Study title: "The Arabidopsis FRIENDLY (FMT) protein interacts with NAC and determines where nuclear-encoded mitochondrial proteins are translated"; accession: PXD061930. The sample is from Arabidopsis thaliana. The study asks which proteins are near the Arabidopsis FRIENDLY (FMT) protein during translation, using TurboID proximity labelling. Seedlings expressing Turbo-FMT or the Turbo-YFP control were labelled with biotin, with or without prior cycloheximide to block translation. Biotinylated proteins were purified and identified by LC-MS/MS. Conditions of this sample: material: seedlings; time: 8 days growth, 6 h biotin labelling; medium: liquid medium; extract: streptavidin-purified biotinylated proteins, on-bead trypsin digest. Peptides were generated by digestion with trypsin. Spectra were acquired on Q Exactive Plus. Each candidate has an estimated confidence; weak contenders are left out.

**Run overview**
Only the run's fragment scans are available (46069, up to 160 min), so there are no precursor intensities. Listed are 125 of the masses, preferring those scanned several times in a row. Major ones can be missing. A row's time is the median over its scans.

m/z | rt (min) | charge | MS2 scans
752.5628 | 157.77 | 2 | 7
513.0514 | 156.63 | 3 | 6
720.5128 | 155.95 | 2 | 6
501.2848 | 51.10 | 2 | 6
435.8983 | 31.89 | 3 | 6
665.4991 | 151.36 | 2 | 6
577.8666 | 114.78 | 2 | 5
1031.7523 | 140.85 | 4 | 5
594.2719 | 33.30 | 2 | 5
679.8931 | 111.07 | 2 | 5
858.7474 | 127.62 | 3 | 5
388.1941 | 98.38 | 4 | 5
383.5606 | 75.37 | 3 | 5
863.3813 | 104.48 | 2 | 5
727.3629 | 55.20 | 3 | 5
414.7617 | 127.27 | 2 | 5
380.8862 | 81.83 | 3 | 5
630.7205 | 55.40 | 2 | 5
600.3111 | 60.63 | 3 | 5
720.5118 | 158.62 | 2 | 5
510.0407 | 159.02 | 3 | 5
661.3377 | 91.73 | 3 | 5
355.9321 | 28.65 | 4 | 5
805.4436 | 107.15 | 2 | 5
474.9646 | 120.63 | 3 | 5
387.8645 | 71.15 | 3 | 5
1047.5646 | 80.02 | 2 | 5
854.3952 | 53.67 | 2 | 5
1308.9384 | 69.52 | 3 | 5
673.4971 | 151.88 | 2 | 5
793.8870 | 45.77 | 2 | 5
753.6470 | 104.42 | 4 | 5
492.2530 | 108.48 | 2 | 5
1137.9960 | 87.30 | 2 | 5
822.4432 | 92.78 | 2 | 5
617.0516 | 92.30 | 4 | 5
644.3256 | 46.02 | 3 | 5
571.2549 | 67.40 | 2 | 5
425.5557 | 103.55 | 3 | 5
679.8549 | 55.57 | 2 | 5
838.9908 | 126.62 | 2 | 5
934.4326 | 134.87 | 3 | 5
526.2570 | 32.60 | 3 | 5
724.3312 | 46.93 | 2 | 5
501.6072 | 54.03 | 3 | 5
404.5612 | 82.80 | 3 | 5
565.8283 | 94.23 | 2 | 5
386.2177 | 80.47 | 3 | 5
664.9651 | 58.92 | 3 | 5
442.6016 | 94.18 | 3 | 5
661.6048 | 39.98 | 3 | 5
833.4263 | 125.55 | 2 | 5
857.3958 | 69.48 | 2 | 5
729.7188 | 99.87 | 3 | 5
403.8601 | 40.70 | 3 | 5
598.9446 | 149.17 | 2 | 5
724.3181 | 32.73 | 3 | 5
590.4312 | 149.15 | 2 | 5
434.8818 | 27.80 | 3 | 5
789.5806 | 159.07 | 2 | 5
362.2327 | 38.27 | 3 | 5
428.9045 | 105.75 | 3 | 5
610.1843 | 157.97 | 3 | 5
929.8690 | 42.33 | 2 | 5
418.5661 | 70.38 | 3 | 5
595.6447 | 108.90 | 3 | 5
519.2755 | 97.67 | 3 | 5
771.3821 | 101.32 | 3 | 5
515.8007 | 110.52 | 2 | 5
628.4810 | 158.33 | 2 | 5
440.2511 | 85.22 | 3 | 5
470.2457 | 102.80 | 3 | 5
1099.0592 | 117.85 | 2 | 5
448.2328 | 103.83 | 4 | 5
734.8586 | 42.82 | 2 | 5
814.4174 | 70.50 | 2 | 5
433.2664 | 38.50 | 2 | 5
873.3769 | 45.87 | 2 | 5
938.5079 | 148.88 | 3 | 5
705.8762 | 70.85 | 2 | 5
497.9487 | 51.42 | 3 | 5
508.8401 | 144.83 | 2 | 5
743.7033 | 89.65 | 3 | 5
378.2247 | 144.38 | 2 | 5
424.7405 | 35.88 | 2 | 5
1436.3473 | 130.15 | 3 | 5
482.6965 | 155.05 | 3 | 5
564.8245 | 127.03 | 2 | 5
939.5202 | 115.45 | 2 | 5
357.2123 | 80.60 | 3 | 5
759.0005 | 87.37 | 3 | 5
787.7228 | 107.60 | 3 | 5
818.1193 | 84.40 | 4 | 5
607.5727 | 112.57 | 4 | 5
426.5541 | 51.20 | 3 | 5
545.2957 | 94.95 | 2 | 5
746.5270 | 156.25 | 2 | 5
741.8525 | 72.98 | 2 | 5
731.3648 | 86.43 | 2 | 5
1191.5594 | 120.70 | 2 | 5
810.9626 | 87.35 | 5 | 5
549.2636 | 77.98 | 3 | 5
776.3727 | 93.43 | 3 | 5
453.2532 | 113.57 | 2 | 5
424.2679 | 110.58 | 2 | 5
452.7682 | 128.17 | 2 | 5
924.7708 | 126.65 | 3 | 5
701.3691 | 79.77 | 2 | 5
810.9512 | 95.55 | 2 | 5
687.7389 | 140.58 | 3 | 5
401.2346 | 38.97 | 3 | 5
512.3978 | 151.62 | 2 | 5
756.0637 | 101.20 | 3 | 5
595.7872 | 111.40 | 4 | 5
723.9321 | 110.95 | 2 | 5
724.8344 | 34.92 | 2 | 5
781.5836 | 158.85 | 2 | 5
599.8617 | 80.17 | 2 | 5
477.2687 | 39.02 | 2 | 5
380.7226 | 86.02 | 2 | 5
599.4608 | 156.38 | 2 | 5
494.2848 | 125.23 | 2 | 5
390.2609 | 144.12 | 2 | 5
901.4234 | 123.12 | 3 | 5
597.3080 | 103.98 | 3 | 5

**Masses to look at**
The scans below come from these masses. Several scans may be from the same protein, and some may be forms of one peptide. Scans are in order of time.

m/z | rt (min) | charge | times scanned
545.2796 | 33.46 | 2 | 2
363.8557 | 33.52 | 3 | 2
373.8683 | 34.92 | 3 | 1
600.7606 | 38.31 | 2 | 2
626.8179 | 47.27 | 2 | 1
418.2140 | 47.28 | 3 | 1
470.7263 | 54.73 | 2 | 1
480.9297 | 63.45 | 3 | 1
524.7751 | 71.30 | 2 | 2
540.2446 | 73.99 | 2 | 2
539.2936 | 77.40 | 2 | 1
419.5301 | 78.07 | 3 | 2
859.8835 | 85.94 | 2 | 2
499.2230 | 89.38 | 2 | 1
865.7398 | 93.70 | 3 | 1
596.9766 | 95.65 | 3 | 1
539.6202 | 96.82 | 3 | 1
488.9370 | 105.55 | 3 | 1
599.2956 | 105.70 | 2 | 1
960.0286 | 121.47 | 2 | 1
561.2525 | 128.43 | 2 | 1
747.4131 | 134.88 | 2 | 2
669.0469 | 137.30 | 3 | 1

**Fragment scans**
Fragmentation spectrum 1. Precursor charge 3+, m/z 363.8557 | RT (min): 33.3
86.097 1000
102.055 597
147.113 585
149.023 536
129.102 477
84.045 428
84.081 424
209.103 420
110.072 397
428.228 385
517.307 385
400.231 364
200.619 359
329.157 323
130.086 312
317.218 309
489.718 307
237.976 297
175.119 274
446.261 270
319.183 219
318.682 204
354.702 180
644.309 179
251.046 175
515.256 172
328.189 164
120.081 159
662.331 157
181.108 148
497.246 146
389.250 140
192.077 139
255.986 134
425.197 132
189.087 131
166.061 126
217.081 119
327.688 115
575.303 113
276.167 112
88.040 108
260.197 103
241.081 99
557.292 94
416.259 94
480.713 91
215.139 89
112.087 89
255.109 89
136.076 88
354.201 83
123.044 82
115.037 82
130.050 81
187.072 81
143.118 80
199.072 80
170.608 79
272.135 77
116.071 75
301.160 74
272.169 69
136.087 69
Likeliest peptide: DRGVSEEGIK
Conf.: 99%
Peak labels:
84.045: imm(E-H2O)
84.081: imm(K-NH3)
86.097: imm(L/I)
88.040: a1
102.055: imm(E)
112.087: imm(R-NH3)
129.102: y1-H2O
130.086: y1-NH3
147.113: y1
255.109: b2-NH3
260.197: y2
272.135: b2
301.160: a3
317.218: y3
329.157: b3
400.231: a4
428.228: b4
446.261: y4
497.246: b5-H2O
515.256: b5
557.292: y5-H2O
575.303: y5
662.331: y6

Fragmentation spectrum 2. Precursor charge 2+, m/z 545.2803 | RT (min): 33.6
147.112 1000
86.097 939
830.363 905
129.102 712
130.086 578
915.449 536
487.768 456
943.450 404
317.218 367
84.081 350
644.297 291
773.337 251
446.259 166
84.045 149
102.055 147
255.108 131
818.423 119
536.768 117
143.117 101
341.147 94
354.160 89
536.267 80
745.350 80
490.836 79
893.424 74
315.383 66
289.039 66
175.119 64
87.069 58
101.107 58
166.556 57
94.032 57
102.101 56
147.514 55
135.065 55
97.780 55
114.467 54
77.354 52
Same neutral mass as scan 1, in a different charge state and at about the same time. Recurring here: scan 1's y1, y3 and y4.
Likeliest peptide: DRGVSEEGIK
Conf.: 99%
Peak labels:
84.045: imm(E-H2O)
84.081: imm(K-NH3)
86.097: imm(L/I)
101.107: imm(K)
102.055: imm(E)
129.102: y1-H2O
130.086: y1-NH3
147.112: y1
255.108: b2-NH3
317.218: y3
446.259: y4
487.768: y9^2
536.768: precursor-NH3^2
644.297: b6
745.350: a7
773.337: b7
818.423: y8
830.363: b8
915.449: a9
943.450: b9

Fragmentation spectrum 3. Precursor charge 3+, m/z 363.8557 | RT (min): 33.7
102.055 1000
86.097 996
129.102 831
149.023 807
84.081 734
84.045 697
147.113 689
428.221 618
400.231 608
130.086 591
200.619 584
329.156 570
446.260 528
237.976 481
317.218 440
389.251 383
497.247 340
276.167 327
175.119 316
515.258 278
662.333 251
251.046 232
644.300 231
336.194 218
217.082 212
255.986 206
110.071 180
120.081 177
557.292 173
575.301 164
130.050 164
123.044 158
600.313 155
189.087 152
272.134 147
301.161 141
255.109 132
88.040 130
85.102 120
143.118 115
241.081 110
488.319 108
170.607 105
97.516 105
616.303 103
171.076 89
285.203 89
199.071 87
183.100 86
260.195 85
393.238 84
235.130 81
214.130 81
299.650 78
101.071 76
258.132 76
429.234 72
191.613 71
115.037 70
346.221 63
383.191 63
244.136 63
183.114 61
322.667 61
Same precursor as scan 1 and at about the same time. Shared peaks include scan 1's b4, b5, y1, y2, y3, y4, y5 and y6.
Likeliest peptide: DRGVSEEGIK
Conf.: 99%
Peak labels:
84.045: imm(E-H2O)
84.081: imm(K-NH3)
86.097: imm(L/I)
88.040: a1
102.055: imm(E)
129.102: y1-H2O
130.086: y1-NH3
147.113: y1
244.136: a2
255.109: b2-NH3
258.132: b5^2
260.195: y2
272.134: b2
301.161: a3
317.218: y3
322.667: y6-H2O^2
329.156: b3
400.231: a4
428.221: b4
429.234: y4-NH3
446.260: y4
497.247: b5-H2O
515.258: b5
557.292: y5-H2O
575.301: y5
616.303: a6
644.300: b6
662.333: y6

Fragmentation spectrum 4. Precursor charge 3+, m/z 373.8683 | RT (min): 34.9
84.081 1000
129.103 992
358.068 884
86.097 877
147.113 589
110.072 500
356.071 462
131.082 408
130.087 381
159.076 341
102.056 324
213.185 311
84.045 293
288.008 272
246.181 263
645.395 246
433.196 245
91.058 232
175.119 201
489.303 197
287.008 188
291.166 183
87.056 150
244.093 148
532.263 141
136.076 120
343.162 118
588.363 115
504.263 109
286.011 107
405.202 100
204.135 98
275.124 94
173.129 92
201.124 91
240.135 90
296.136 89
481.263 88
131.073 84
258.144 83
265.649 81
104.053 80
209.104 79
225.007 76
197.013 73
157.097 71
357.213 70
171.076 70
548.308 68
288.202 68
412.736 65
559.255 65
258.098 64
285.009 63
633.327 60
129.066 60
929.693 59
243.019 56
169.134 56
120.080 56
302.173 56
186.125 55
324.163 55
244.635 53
Likeliest peptide: SAHHVVNEVK
Conf.: 99%
Peak labels:
84.045: imm(E-H2O)
84.081: imm(K-NH3)
87.056: imm(N)
102.056: imm(E)
110.072: imm(H)
129.103: y1-H2O
130.087: y1-NH3
131.082: a2
147.113: y1
159.076: b2
246.181: y2
296.136: b3
343.162: internal VNE
357.213: y3-H2O
405.202: a4
412.736: y7^2
433.196: b4
481.263: y8^2
532.263: b5

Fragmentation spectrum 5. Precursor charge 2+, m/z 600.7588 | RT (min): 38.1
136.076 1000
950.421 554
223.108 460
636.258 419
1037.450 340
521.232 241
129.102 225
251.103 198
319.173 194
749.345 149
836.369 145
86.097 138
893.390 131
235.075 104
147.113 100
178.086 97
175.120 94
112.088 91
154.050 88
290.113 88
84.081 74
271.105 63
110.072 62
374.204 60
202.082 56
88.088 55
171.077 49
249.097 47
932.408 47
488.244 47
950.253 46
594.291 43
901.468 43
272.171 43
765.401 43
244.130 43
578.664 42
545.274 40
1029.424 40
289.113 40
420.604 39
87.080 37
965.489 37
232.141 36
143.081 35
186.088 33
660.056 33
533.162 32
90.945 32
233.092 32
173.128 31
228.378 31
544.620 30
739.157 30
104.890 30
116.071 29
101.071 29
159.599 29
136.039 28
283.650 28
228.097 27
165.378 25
Likeliest peptide: YSGGSIDSDSGR
Conf.: 99%
Peak labels:
86.097: imm(L/I)
112.088: imm(R-NH3)
136.076: imm(Y)
175.120: y1
202.082: internal SGG
223.108: a2
232.141: y2
233.092: b2-H2O
251.103: b2
289.113: internal SGGS
290.113: b3-H2O
319.173: y3
521.232: y5
636.258: y6
749.345: y7
836.369: y8
893.390: y9
932.408: y10-H2O
950.421: y10
1037.450: y11

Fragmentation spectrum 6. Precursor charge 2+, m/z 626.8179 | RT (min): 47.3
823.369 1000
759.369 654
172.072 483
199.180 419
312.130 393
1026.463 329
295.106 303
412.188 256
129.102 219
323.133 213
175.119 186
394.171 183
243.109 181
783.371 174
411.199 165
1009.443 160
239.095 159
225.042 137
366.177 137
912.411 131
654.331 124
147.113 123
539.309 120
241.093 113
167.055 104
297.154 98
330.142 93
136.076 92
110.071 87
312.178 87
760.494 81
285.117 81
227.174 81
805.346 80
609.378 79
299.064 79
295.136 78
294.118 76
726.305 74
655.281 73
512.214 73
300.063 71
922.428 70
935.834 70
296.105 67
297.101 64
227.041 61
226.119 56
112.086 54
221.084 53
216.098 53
Likeliest peptide: LINEEDGGIHR
Conf.: 99%
Peak labels:
110.071: imm(H)
112.086: imm(R-NH3)
175.119: y1
199.180: a2
227.174: b2
312.178: y2
539.309: y5
654.331: y6
783.371: y7
912.411: y8
1009.443: y9-NH3
1026.463: y9
Further peaks fit a co-eluting peptide: GNASVPAMEM[+15.9949]TK/2 at m/z 626.29, with y1 147.113, b2 172.072, b3 243.109, b4 330.142, y5 655.281, y7 823.369

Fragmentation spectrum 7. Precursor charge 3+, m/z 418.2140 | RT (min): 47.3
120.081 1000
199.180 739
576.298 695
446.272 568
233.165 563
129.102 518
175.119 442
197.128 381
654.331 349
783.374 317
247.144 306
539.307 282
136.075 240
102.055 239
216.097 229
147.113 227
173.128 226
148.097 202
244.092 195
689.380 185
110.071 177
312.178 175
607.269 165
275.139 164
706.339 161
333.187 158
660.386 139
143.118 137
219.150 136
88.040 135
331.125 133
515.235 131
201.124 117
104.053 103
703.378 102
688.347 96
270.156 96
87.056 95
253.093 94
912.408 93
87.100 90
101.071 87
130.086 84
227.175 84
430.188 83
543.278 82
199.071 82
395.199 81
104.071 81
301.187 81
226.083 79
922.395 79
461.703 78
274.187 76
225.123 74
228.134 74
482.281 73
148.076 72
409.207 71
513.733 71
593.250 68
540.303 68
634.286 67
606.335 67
The same neutral mass as scan 6, at another charge and at about the same time. Shared peaks include that scan's b2, y1, y2, y5, y6, y7 and y8.
Likeliest peptide: LINEEDGGIHR
Conf.: 99%
Peak labels:
87.056: imm(N)
88.040: imm(D)
102.055: imm(E)
110.071: imm(H)
175.119: y1
199.180: a2
227.175: b2
228.134: internal GGI
270.156: y5^2
312.178: y2
482.281: y4
513.733: y9^2
539.307: y5
654.331: y6
783.374: y7
912.408: y8

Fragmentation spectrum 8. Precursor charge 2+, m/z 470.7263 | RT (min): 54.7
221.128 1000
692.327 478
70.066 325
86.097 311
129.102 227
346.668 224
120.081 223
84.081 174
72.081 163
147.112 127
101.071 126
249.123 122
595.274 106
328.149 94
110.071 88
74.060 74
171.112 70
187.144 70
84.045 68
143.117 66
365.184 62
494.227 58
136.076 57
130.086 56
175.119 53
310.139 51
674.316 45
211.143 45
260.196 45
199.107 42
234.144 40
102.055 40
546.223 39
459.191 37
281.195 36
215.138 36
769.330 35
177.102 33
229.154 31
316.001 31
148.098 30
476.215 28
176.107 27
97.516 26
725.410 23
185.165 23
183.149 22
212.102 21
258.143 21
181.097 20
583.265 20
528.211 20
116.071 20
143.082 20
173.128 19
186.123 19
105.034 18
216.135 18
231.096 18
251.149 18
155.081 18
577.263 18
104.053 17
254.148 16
Likeliest peptide: TFPTEMSK
Conf.: 99%
Peak labels:
70.066: imm(P)
74.060: a1
84.045: imm(E-H2O)
84.081: imm(K-NH3)
102.055: imm(E)
104.053: imm(M)
120.081: imm(F)
129.102: y1-H2O
130.086: y1-NH3
147.112: y1
171.112: internal PT-CO
181.097: internal PT-H2O
199.107: internal PT
216.135: y2-H2O
221.128: a2
231.096: internal TE
234.144: y2
249.123: b2
310.139: internal PTE-H2O
328.149: internal PTE
346.668: y6^2
365.184: y3
459.191: internal PTEM
476.215: y4-H2O
494.227: y4
546.223: internal PTEMS
577.263: y5-H2O
595.274: y5
674.316: y6-H2O
692.327: y6

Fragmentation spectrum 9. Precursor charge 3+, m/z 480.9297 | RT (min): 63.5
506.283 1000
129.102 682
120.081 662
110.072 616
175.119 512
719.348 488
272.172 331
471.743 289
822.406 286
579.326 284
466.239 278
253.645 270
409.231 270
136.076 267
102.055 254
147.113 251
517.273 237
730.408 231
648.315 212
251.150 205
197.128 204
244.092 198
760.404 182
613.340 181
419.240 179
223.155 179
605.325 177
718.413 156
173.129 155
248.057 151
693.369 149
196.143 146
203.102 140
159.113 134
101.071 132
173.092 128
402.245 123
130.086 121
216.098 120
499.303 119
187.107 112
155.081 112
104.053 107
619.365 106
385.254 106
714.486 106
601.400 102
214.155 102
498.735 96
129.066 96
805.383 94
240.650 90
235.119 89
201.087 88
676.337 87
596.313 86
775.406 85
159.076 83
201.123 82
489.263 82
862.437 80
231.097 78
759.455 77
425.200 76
Likeliest peptide: HITNINELPPHR
Conf.: 99%
Peak labels:
102.055: imm(E)
110.072: imm(H)
175.119: y1
223.155: a2
251.150: b2
253.645: y4^2
409.231: y3
466.239: b4
489.263: y4-NH3
506.283: y4
579.326: b5
619.365: y5
676.337: b6-NH3
693.369: b6
730.408: y6-H2O
805.383: b7-NH3
822.406: b7

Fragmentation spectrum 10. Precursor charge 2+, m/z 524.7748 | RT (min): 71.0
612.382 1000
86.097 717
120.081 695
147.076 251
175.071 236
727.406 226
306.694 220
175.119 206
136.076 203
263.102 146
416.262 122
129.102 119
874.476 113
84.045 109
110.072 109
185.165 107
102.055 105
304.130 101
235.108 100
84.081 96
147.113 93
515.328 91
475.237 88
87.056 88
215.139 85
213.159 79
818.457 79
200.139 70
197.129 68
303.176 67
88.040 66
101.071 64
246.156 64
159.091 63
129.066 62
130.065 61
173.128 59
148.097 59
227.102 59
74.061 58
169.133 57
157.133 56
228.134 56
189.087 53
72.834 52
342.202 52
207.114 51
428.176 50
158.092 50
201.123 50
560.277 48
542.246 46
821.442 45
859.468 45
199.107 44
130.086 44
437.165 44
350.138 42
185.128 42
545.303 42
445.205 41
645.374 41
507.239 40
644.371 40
Likeliest peptide: SSFDPVIQR
Conf.: 99%
Peak labels:
84.045: imm(Q-NH3)
86.097: imm(L/I)
88.040: imm(D)
101.071: imm(Q)
120.081: imm(F)
147.076: a2
158.092: y1-NH3
169.133: internal PV-CO
175.071: b2
175.119: y1
185.165: internal VI-CO
197.129: internal PV
207.114: internal SF-CO
213.159: internal VI
235.108: internal SF
263.102: internal FD
303.176: y2
304.130: b3-H2O
306.694: y5^2
416.262: y3
437.165: b4
515.328: y4
612.382: y5
727.406: y6
874.476: y7

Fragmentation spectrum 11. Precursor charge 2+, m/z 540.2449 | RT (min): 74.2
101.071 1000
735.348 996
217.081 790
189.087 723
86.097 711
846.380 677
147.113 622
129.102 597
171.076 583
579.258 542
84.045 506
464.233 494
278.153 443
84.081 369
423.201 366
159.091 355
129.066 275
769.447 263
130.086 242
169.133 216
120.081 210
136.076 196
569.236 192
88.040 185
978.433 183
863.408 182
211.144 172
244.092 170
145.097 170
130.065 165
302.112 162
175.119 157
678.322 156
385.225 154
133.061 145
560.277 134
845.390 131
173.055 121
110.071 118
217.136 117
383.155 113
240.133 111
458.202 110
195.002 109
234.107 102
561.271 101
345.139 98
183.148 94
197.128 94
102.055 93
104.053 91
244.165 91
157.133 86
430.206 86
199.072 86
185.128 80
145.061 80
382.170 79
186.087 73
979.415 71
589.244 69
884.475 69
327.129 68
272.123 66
Likeliest peptide: TDQGVDWMK
Conf.: 99%
Peak labels:
84.045: imm(Q-NH3)
84.081: imm(K-NH3)
88.040: imm(D)
101.071: imm(Q)
104.053: imm(M)
129.102: y1-H2O
130.086: y1-NH3
147.113: y1
159.091: imm(W)
186.087: internal QG
189.087: a2
199.072: b2-H2O
217.081: b2
244.092: internal DQ
272.123: internal GVD
278.153: y2
302.112: internal DW
327.129: b3-H2O
345.139: b3
423.201: y7-H2O^2
458.202: internal GVDW
464.233: y3
579.258: y4
678.322: y5
735.348: y6
845.390: y7-H2O
846.380: y7-NH3
863.408: y7
978.433: y8

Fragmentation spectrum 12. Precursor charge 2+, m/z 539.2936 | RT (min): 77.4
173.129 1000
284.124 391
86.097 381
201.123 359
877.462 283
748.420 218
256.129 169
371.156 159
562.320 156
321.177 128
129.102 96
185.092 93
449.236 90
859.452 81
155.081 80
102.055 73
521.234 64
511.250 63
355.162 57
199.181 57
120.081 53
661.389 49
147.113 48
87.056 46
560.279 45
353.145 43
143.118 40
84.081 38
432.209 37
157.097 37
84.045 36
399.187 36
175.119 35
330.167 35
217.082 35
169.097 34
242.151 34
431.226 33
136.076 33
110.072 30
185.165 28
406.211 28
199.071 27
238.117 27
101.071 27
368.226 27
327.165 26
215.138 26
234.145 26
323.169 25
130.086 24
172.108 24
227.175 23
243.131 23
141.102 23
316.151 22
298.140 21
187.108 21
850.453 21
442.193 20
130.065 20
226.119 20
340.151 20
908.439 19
Likeliest peptide: SLESVLQSSK
Conf.: 99%
Peak labels:
84.045: imm(E-H2O)
84.081: imm(K-NH3)
86.097: imm(L/I)
101.071: imm(Q)
102.055: imm(E)
129.102: y1-H2O
130.086: y1-NH3
147.113: y1
169.097: internal SV-H2O
173.129: a2
187.108: internal SV
199.071: internal ES-H2O
201.123: b2
217.082: internal ES
234.145: y2
242.151: internal LQ
298.140: internal ESV-H2O
316.151: internal ESV
321.177: y3
330.167: b3
399.187: b4-H2O
431.226: y4-H2O
432.209: y4-NH3
449.236: y4
562.320: y5
661.389: y6
748.420: y7
859.452: y8-H2O
877.462: y8

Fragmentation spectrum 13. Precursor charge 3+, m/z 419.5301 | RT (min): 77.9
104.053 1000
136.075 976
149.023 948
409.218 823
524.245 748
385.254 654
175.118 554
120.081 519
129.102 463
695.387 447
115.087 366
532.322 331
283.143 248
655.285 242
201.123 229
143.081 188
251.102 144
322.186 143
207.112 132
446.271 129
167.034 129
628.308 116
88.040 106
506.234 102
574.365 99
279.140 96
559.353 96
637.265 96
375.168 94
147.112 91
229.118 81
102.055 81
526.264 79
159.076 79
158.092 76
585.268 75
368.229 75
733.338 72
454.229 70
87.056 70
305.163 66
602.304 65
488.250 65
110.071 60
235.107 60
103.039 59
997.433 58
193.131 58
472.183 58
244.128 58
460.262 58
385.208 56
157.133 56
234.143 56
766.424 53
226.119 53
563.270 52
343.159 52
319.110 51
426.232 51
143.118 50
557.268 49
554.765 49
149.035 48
Likeliest peptide: MKDINMDSFR
Conf.: 99%
Peak labels:
87.056: imm(N)
88.040: imm(D)
104.053: imm(M)
120.081: imm(F)
158.092: y1-NH3
175.118: y1
305.163: y2-NH3
322.186: y2
343.159: internal DIN
375.168: b3
409.218: y3
488.250: b4
506.234: y4-H2O
524.245: y4
563.270: y9^2
585.268: b5-NH3
655.285: y5
733.338: b6
997.433: y8
Further peaks fit a co-eluting peptide: AAYFPIR/2 at m/z 419.24, with b2 143.081, y3 385.254, y4 532.322, y5 695.387, y6 766.424

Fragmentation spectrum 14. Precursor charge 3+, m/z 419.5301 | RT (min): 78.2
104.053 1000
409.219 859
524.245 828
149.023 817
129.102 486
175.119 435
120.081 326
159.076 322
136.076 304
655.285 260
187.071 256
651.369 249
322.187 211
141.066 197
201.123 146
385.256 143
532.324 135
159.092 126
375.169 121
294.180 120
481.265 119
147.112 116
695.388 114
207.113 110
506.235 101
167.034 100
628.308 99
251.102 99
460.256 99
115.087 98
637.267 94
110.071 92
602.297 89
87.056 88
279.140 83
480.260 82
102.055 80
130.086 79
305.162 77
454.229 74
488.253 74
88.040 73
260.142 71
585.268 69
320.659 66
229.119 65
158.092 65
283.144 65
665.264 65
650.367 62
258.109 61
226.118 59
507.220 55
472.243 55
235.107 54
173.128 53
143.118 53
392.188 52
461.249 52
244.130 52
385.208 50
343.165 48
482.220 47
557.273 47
Same precursor as scan 13 and at about the same time. Shared peaks include that scan's b3, b4, y1, y2, y3, y4 and y5.
Likeliest peptide: MKDINMDSFR
Conf.: 98%
Peak labels:
87.056: imm(N)
88.040: imm(D)
104.053: imm(M)
120.081: imm(F)
158.092: y1-NH3
175.119: y1
201.123: internal DI-CO
207.113: internal SF-CO
229.119: internal DI
235.107: internal SF
244.130: internal KD
260.142: b2
305.162: y2-NH3
322.187: y2
375.169: b3
392.188: y3-NH3
409.219: y3
460.256: a4
488.253: b4
506.235: y4-H2O
507.220: y4-NH3
524.245: y4
585.268: b5-NH3
602.297: b5
655.285: y5

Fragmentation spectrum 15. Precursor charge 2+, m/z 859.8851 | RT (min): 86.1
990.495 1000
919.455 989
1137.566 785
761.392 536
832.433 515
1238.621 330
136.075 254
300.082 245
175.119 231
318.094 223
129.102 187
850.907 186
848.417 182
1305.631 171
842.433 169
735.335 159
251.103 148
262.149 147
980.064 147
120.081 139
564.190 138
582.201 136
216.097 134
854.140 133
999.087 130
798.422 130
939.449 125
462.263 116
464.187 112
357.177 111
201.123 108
Likeliest peptide: DSDYTFASAGQNSISR
Conf.: 99%
Peak labels:
120.081: imm(F)
136.075: imm(Y)
175.119: y1
201.123: internal SI
216.097: internal SAG
262.149: y2
300.082: b3-H2O
318.094: b3
462.263: y4
564.190: b5-H2O
582.201: b5
761.392: y7
832.433: y8
919.455: y9
990.495: y10
1137.566: y11
1238.621: y12

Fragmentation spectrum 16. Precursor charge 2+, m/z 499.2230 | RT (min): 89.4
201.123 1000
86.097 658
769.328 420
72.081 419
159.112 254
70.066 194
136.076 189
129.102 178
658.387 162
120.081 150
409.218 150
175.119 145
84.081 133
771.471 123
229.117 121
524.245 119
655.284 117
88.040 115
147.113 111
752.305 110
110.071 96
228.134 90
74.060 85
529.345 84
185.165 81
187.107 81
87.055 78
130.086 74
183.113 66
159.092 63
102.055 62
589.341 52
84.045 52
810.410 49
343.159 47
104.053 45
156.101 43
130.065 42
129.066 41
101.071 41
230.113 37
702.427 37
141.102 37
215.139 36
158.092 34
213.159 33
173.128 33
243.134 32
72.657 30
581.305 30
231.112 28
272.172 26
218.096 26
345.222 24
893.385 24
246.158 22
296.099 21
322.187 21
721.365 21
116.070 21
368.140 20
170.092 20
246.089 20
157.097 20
Compared with scan 13, this peptide measures about 259.14 Da lighter. Recurring here: that scan's y1, y2, y3, y4 and y5. Moved by the same mass: that scan's b4 to 229.117 (b2 here).
Likeliest peptide: DINMDSFR
Conf.: 99%
Peak labels:
86.097: imm(L/I)
87.055: imm(N)
88.040: a1
104.053: imm(M)
120.081: imm(F)
158.092: y1-NH3
175.119: y1
201.123: a2
218.096: internal NM-CO
229.117: b2
246.089: internal NM
322.187: y2
343.159: b3
409.218: y3
524.245: y4
655.284: y5
752.305: y6-NH3
769.328: y6
Further peaks fit a co-eluting peptide: GAVIEALVAR/2 at m/z 499.80, with b2 129.066, b3 228.134, y2 246.158, y3 345.222, y5 529.345, y6 658.387, y7 771.471

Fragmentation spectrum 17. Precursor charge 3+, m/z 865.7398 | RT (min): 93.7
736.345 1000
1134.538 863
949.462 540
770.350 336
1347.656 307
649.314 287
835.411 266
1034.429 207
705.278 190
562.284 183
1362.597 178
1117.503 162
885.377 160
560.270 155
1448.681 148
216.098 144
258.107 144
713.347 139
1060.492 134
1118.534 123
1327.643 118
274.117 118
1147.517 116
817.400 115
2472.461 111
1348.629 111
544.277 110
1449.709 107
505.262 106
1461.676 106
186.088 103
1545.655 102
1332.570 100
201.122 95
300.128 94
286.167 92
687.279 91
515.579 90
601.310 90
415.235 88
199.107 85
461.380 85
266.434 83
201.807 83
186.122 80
Likeliest peptide: WSSSQEPTMITGGVGQNVSSGTQEK
Conf.: 99%
Peak labels:
186.088: internal GQ
199.107: internal PT
216.098: internal SQ
258.107: internal QE
274.117: b2
300.128: internal GQN
505.262: y4
544.277: y5-H2O
562.284: y5
649.314: y6
687.279: b6-H2O
705.278: b6
736.345: y7
817.400: y8-H2O
835.411: y8
885.377: b8-H2O
949.462: y9
1034.429: b9
1060.492: y10-NH3
1117.503: y11-NH3
1134.538: y11
1147.517: b10
1347.656: y14
1362.597: b13
1448.681: y15
1461.676: b14

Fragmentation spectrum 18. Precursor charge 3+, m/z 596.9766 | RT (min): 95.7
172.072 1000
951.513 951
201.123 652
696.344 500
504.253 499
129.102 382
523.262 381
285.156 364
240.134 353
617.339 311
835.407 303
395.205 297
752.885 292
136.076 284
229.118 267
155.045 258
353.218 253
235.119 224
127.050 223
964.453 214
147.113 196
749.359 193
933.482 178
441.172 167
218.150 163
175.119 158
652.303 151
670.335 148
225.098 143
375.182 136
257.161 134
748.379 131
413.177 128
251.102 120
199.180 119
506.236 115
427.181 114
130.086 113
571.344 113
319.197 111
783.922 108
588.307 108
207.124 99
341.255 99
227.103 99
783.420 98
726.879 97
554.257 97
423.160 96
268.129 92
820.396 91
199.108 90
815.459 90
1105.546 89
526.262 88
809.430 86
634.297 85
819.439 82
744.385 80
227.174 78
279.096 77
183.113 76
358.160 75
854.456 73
Likeliest peptide: GNLLSESHPTFSSLTAK
Conf.: 99%
Peak labels:
129.102: y1-H2O
130.086: y1-NH3
147.113: y1
155.045: b2-NH3
172.072: b2
199.108: internal PT
199.180: internal LL-CO
201.123: y2-NH3
207.124: internal HP-CO
218.150: y2
225.098: internal SH
227.174: internal LL
235.119: internal HP
257.161: a3
268.129: b3-NH3
285.156: b3
319.197: y3
441.172: internal SESH
588.307: y11^2
696.344: y13^2
752.885: y14^2
809.430: y15^2
820.396: b8-H2O
854.456: y8
951.513: y9
Further peaks fit a co-eluting peptide: KLVTEADGYQPHLIAPEQGYR/4 at m/z 597.06, with y1 175.119, b3 341.255, y3 395.205, y4 523.262, b5 571.344, y5 652.303, y6 749.359, y8 933.482, b10 1105.546

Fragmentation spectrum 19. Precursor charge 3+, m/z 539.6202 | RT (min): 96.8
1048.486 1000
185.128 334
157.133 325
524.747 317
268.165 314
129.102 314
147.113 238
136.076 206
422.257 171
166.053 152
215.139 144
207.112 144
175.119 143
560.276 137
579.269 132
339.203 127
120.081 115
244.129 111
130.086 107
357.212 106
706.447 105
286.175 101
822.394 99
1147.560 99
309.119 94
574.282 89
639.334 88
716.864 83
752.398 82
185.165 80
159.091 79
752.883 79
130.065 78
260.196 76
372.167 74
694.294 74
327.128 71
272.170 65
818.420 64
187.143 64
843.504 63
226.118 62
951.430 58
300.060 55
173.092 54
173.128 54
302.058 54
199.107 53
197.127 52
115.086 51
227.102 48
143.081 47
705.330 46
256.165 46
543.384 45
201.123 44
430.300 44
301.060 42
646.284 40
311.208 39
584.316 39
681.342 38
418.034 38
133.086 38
Likeliest peptide: IAATLVPEKDWSMR
Conf.: 99%
Peak labels:
115.086: internal AA-CO
143.081: internal AA
157.133: a2
159.091: imm(W)
173.092: internal AT
175.119: y1
185.128: b2
187.143: internal TL-CO
197.127: internal VP
199.107: internal PE-CO
215.139: internal TL
227.102: internal PE
244.129: internal KD
256.165: b3
268.165: internal ATL-H2O
286.175: internal ATL
339.203: b4-H2O
357.212: b4
524.747: y8^2
574.282: y9^2
579.269: y4
681.342: y11^2
694.294: y5
716.864: y12^2
822.394: y6
951.430: y7
1048.486: y8
1147.560: y9

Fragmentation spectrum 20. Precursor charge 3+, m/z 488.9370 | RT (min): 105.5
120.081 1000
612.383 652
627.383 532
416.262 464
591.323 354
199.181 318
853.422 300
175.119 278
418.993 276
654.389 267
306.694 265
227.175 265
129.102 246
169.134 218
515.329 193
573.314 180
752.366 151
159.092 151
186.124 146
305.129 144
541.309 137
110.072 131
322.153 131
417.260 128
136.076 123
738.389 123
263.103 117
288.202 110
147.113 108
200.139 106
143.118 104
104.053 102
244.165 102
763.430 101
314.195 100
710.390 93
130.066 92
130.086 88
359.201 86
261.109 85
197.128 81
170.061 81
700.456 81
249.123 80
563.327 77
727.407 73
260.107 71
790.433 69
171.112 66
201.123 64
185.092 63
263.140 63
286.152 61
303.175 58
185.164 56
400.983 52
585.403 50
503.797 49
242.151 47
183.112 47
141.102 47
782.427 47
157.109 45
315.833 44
Relative to scan 10, the neutral mass is about 416.25 Da heavier. Shared peaks include that scan's y1, y2, y3, y4, y5, y5^2 and y6. Moved by the same mass: scan 10's b2 to 591.323 (b5 here), b4 to 853.422 (b7 here).
Likeliest peptide: RLFSSFDPVIQR
Conf.: 99%
Peak labels:
120.081: imm(F)
157.109: y1-H2O
169.134: internal PV-CO
175.119: y1
197.128: internal PV
242.151: internal IQ
263.103: internal FD
286.152: y2-NH3
303.175: y2
306.694: y5^2
416.262: y3
417.260: b3
515.329: y4
563.327: a5
573.314: b5-H2O
591.323: b5
612.383: y5
710.390: y6-NH3
727.407: y6
738.389: b6
853.422: b7

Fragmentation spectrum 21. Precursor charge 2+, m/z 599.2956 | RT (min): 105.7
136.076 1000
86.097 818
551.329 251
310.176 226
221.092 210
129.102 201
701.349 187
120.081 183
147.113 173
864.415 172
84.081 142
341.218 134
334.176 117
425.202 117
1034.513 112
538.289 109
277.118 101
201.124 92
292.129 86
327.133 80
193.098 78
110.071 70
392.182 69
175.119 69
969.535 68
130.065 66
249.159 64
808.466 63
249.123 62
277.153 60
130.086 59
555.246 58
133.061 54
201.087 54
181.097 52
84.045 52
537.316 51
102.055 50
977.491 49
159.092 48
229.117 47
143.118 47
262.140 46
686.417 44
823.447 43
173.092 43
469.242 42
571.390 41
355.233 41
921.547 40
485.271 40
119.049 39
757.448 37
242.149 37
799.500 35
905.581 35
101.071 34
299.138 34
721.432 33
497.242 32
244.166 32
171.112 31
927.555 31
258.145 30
Likeliest peptide: YGLYYIDYK
Conf.: 99%
Peak labels:
84.081: imm(K-NH3)
86.097: imm(L/I)
129.102: y1-H2O
130.086: y1-NH3
136.076: imm(Y)
143.118: internal GL-CO
147.113: y1
171.112: internal GL
193.098: a2
201.124: internal ID-CO
221.092: b2
229.117: internal ID
249.159: internal LY-CO
277.153: internal LY
299.138: internal YY-CO
310.176: y2
327.133: internal YY
334.176: b3
392.182: internal YID
425.202: y3
469.242: a4
497.242: b4
538.289: y4
555.246: internal YYID
701.349: y5
864.415: y6
977.491: y7
1034.513: y8

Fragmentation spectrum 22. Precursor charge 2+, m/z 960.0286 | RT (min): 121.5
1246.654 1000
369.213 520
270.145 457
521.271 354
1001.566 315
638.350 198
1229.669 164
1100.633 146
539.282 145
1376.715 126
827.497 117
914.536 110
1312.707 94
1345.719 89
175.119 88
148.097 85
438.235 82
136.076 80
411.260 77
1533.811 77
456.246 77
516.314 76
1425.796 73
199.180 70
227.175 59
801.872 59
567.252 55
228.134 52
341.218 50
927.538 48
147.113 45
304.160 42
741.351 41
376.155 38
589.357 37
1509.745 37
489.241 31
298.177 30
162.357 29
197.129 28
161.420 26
Likeliest peptide: LLTTLM[+15.9949]EVSSPTIIVER as its M+1 isotope
Conf.: 90%
Peak labels:
175.119: y1
199.180: a2
227.175: b2
304.160: y2
376.155: internal M[+15.9949]EV
411.260: b4-H2O
489.241: internal LM[+15.9949]EV
516.314: y4
827.497: y7
914.536: y8
927.538: precursor-CH4SO^2
1001.566: y9
1100.633: y10
1229.669: y11
1312.707: y12-CH4SO
1376.715: y12
1425.796: y13-CH4SO

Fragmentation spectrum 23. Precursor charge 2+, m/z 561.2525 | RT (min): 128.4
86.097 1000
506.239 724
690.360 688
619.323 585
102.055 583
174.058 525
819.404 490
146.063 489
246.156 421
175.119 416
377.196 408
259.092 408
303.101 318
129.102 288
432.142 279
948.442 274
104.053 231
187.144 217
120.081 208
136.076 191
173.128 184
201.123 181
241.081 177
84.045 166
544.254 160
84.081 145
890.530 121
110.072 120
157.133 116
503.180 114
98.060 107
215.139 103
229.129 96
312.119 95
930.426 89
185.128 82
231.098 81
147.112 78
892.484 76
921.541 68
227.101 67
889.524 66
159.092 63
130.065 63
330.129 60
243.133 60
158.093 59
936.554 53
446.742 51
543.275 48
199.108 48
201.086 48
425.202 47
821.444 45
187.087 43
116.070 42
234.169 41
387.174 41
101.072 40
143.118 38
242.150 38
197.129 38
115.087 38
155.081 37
Likeliest peptide: [+42.0106]-MEEALEMAR
Conf.: 99%
Peak labels:
84.045: imm(E-H2O)
86.097: imm(L/I)
102.055: imm(E)
104.053: imm(M)
146.063: a1
157.133: internal AL-CO
158.093: y1-NH3
174.058: b1
175.119: y1
185.128: internal AL
201.086: internal EA
215.139: internal LE-CO
229.129: y2-NH3
231.098: internal EE-CO
241.081: internal EE-H2O
243.133: internal LE
246.156: y2
259.092: internal EE
303.101: b2
312.119: internal EEA-H2O
330.129: internal EEA
377.196: y3
432.142: b3
503.180: b4
506.239: y4
619.323: y5
690.360: y6
819.404: y7
930.426: y8-H2O
948.442: y8

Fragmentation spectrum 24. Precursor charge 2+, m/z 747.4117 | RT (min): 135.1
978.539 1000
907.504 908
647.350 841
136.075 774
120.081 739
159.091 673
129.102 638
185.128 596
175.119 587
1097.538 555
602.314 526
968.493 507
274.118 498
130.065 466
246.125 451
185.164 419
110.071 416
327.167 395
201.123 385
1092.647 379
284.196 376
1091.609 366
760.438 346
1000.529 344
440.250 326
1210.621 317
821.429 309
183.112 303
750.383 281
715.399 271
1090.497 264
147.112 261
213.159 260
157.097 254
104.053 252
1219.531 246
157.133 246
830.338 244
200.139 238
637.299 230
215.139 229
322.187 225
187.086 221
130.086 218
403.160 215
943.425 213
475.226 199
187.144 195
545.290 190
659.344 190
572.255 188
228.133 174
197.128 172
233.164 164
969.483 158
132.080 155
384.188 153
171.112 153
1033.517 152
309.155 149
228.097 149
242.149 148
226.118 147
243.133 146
Likeliest peptide: LAVIEFAINSFNR
Conf.: 99%
Peak labels:
120.081: imm(F)
157.133: a2
175.119: y1
185.128: b2
284.196: b3
637.299: y5
750.383: y6
821.429: y7
968.493: y8
1097.538: y9
1210.621: y10

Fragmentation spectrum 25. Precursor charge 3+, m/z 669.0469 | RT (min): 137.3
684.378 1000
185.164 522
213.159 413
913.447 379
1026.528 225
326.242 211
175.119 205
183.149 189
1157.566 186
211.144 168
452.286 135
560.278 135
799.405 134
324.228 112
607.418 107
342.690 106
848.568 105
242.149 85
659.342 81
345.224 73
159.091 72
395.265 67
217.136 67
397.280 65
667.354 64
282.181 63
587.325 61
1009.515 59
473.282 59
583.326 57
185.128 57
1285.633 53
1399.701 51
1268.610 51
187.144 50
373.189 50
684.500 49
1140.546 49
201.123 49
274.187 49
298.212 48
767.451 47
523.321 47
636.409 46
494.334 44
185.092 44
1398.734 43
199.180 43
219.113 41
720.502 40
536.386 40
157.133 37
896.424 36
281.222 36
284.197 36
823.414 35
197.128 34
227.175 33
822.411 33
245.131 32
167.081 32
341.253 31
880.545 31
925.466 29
Likeliest peptide: VILAPILQMLNDPNQAVR
Conf.: 99%
Peak labels:
157.133: internal LA-CO
175.119: y1
183.149: internal PI-CO
185.128: internal LA
185.164: a2
199.180: internal IL-CO
211.144: internal PI
213.159: b2
217.136: internal ML-CO
227.175: internal IL
242.149: internal LQ
245.131: internal ML
274.187: y2
282.181: internal LAP
298.212: internal ILA
324.228: internal PIL
326.242: b3
342.690: y6^2
345.224: y3
373.189: internal LQM
395.265: internal ILAP
397.280: b4
452.286: internal PILQ
473.282: y4
494.334: b5
583.326: internal PILQM
587.325: y5
607.418: b6
667.354: y6-NH3
684.378: y6
720.502: b7
799.405: y7
896.424: y8-NH3
913.447: y8
1026.528: y9
1140.546: y10-NH3
1157.566: y10
1268.610: y11-NH3
1285.633: y11

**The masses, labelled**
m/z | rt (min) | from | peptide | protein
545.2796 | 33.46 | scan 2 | DRGVSEEGIK | BGLU26
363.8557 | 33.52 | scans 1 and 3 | DRGVSEEGIK | BGLU26
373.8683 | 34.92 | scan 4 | SAHHVVNEVK | CLASP
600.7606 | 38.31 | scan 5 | YSGGSIDSDSGR | CLASP
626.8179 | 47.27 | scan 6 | LINEEDGGIHR | CLASP
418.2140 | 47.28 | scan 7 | LINEEDGGIHR | CLASP
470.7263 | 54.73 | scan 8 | TFPTEMSK | BGLU26
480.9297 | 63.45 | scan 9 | HITNINELPPHR | PPA5
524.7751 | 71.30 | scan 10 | SSFDPVIQR | CLASP
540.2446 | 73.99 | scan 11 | TDQGVDWMK | BGLU26
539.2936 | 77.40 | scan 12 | SLESVLQSSK | CLASP
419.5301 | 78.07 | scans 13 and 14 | MKDINMDSFR | BGLU26
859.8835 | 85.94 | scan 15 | DSDYTFASAGQNSISR | CLASP
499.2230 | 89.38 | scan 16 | DINMDSFR | BGLU26
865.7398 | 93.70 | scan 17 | WSSSQEPTMITGGVGQNVSSGTQEK | CLASP
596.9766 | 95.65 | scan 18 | GNLLSESHPTFSSLTAK | CLASP
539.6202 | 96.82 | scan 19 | IAATLVPEKDWSMR | CLASP
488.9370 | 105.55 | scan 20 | RLFSSFDPVIQR | CLASP
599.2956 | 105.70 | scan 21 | YGLYYIDYK | BGLU26
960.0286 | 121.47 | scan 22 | LLTTLM[+15.9949]EVSSPTIIVER as its M+1 isotope | CLASP
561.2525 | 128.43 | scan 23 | [+42.0106]-MEEALEMAR | CLASP
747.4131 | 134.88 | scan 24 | LAVIEFAINSFNR | CLASP
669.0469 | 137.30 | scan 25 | VILAPILQMLNDPNQAVR | CLASP

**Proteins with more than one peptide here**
- Scans 1, 2, 3, 8, 11, 13, 14, 16 and 21: 6 peptides of Beta-glucosidase 26, peroxisomal (BGLU26, O64883). These scans cover residues 7-14, 82-91, 106-115, 346-354 and 466-474 of its 560 residues.
- Scans 4, 5, 6, 7, 10, 12, 15, 17, 18, 19, 20, 22, 23, 24 and 25: 14 peptides of CLIP-associated protein (CLASP, Q8RWY6). These scans cover residues 1-9, 105-121, 159-176, 229-238, 290-303, 487-509, 576-585, 682-698, 931-943, 1068-1079, 1081-1105 and 1125-1140 of its 1439 residues.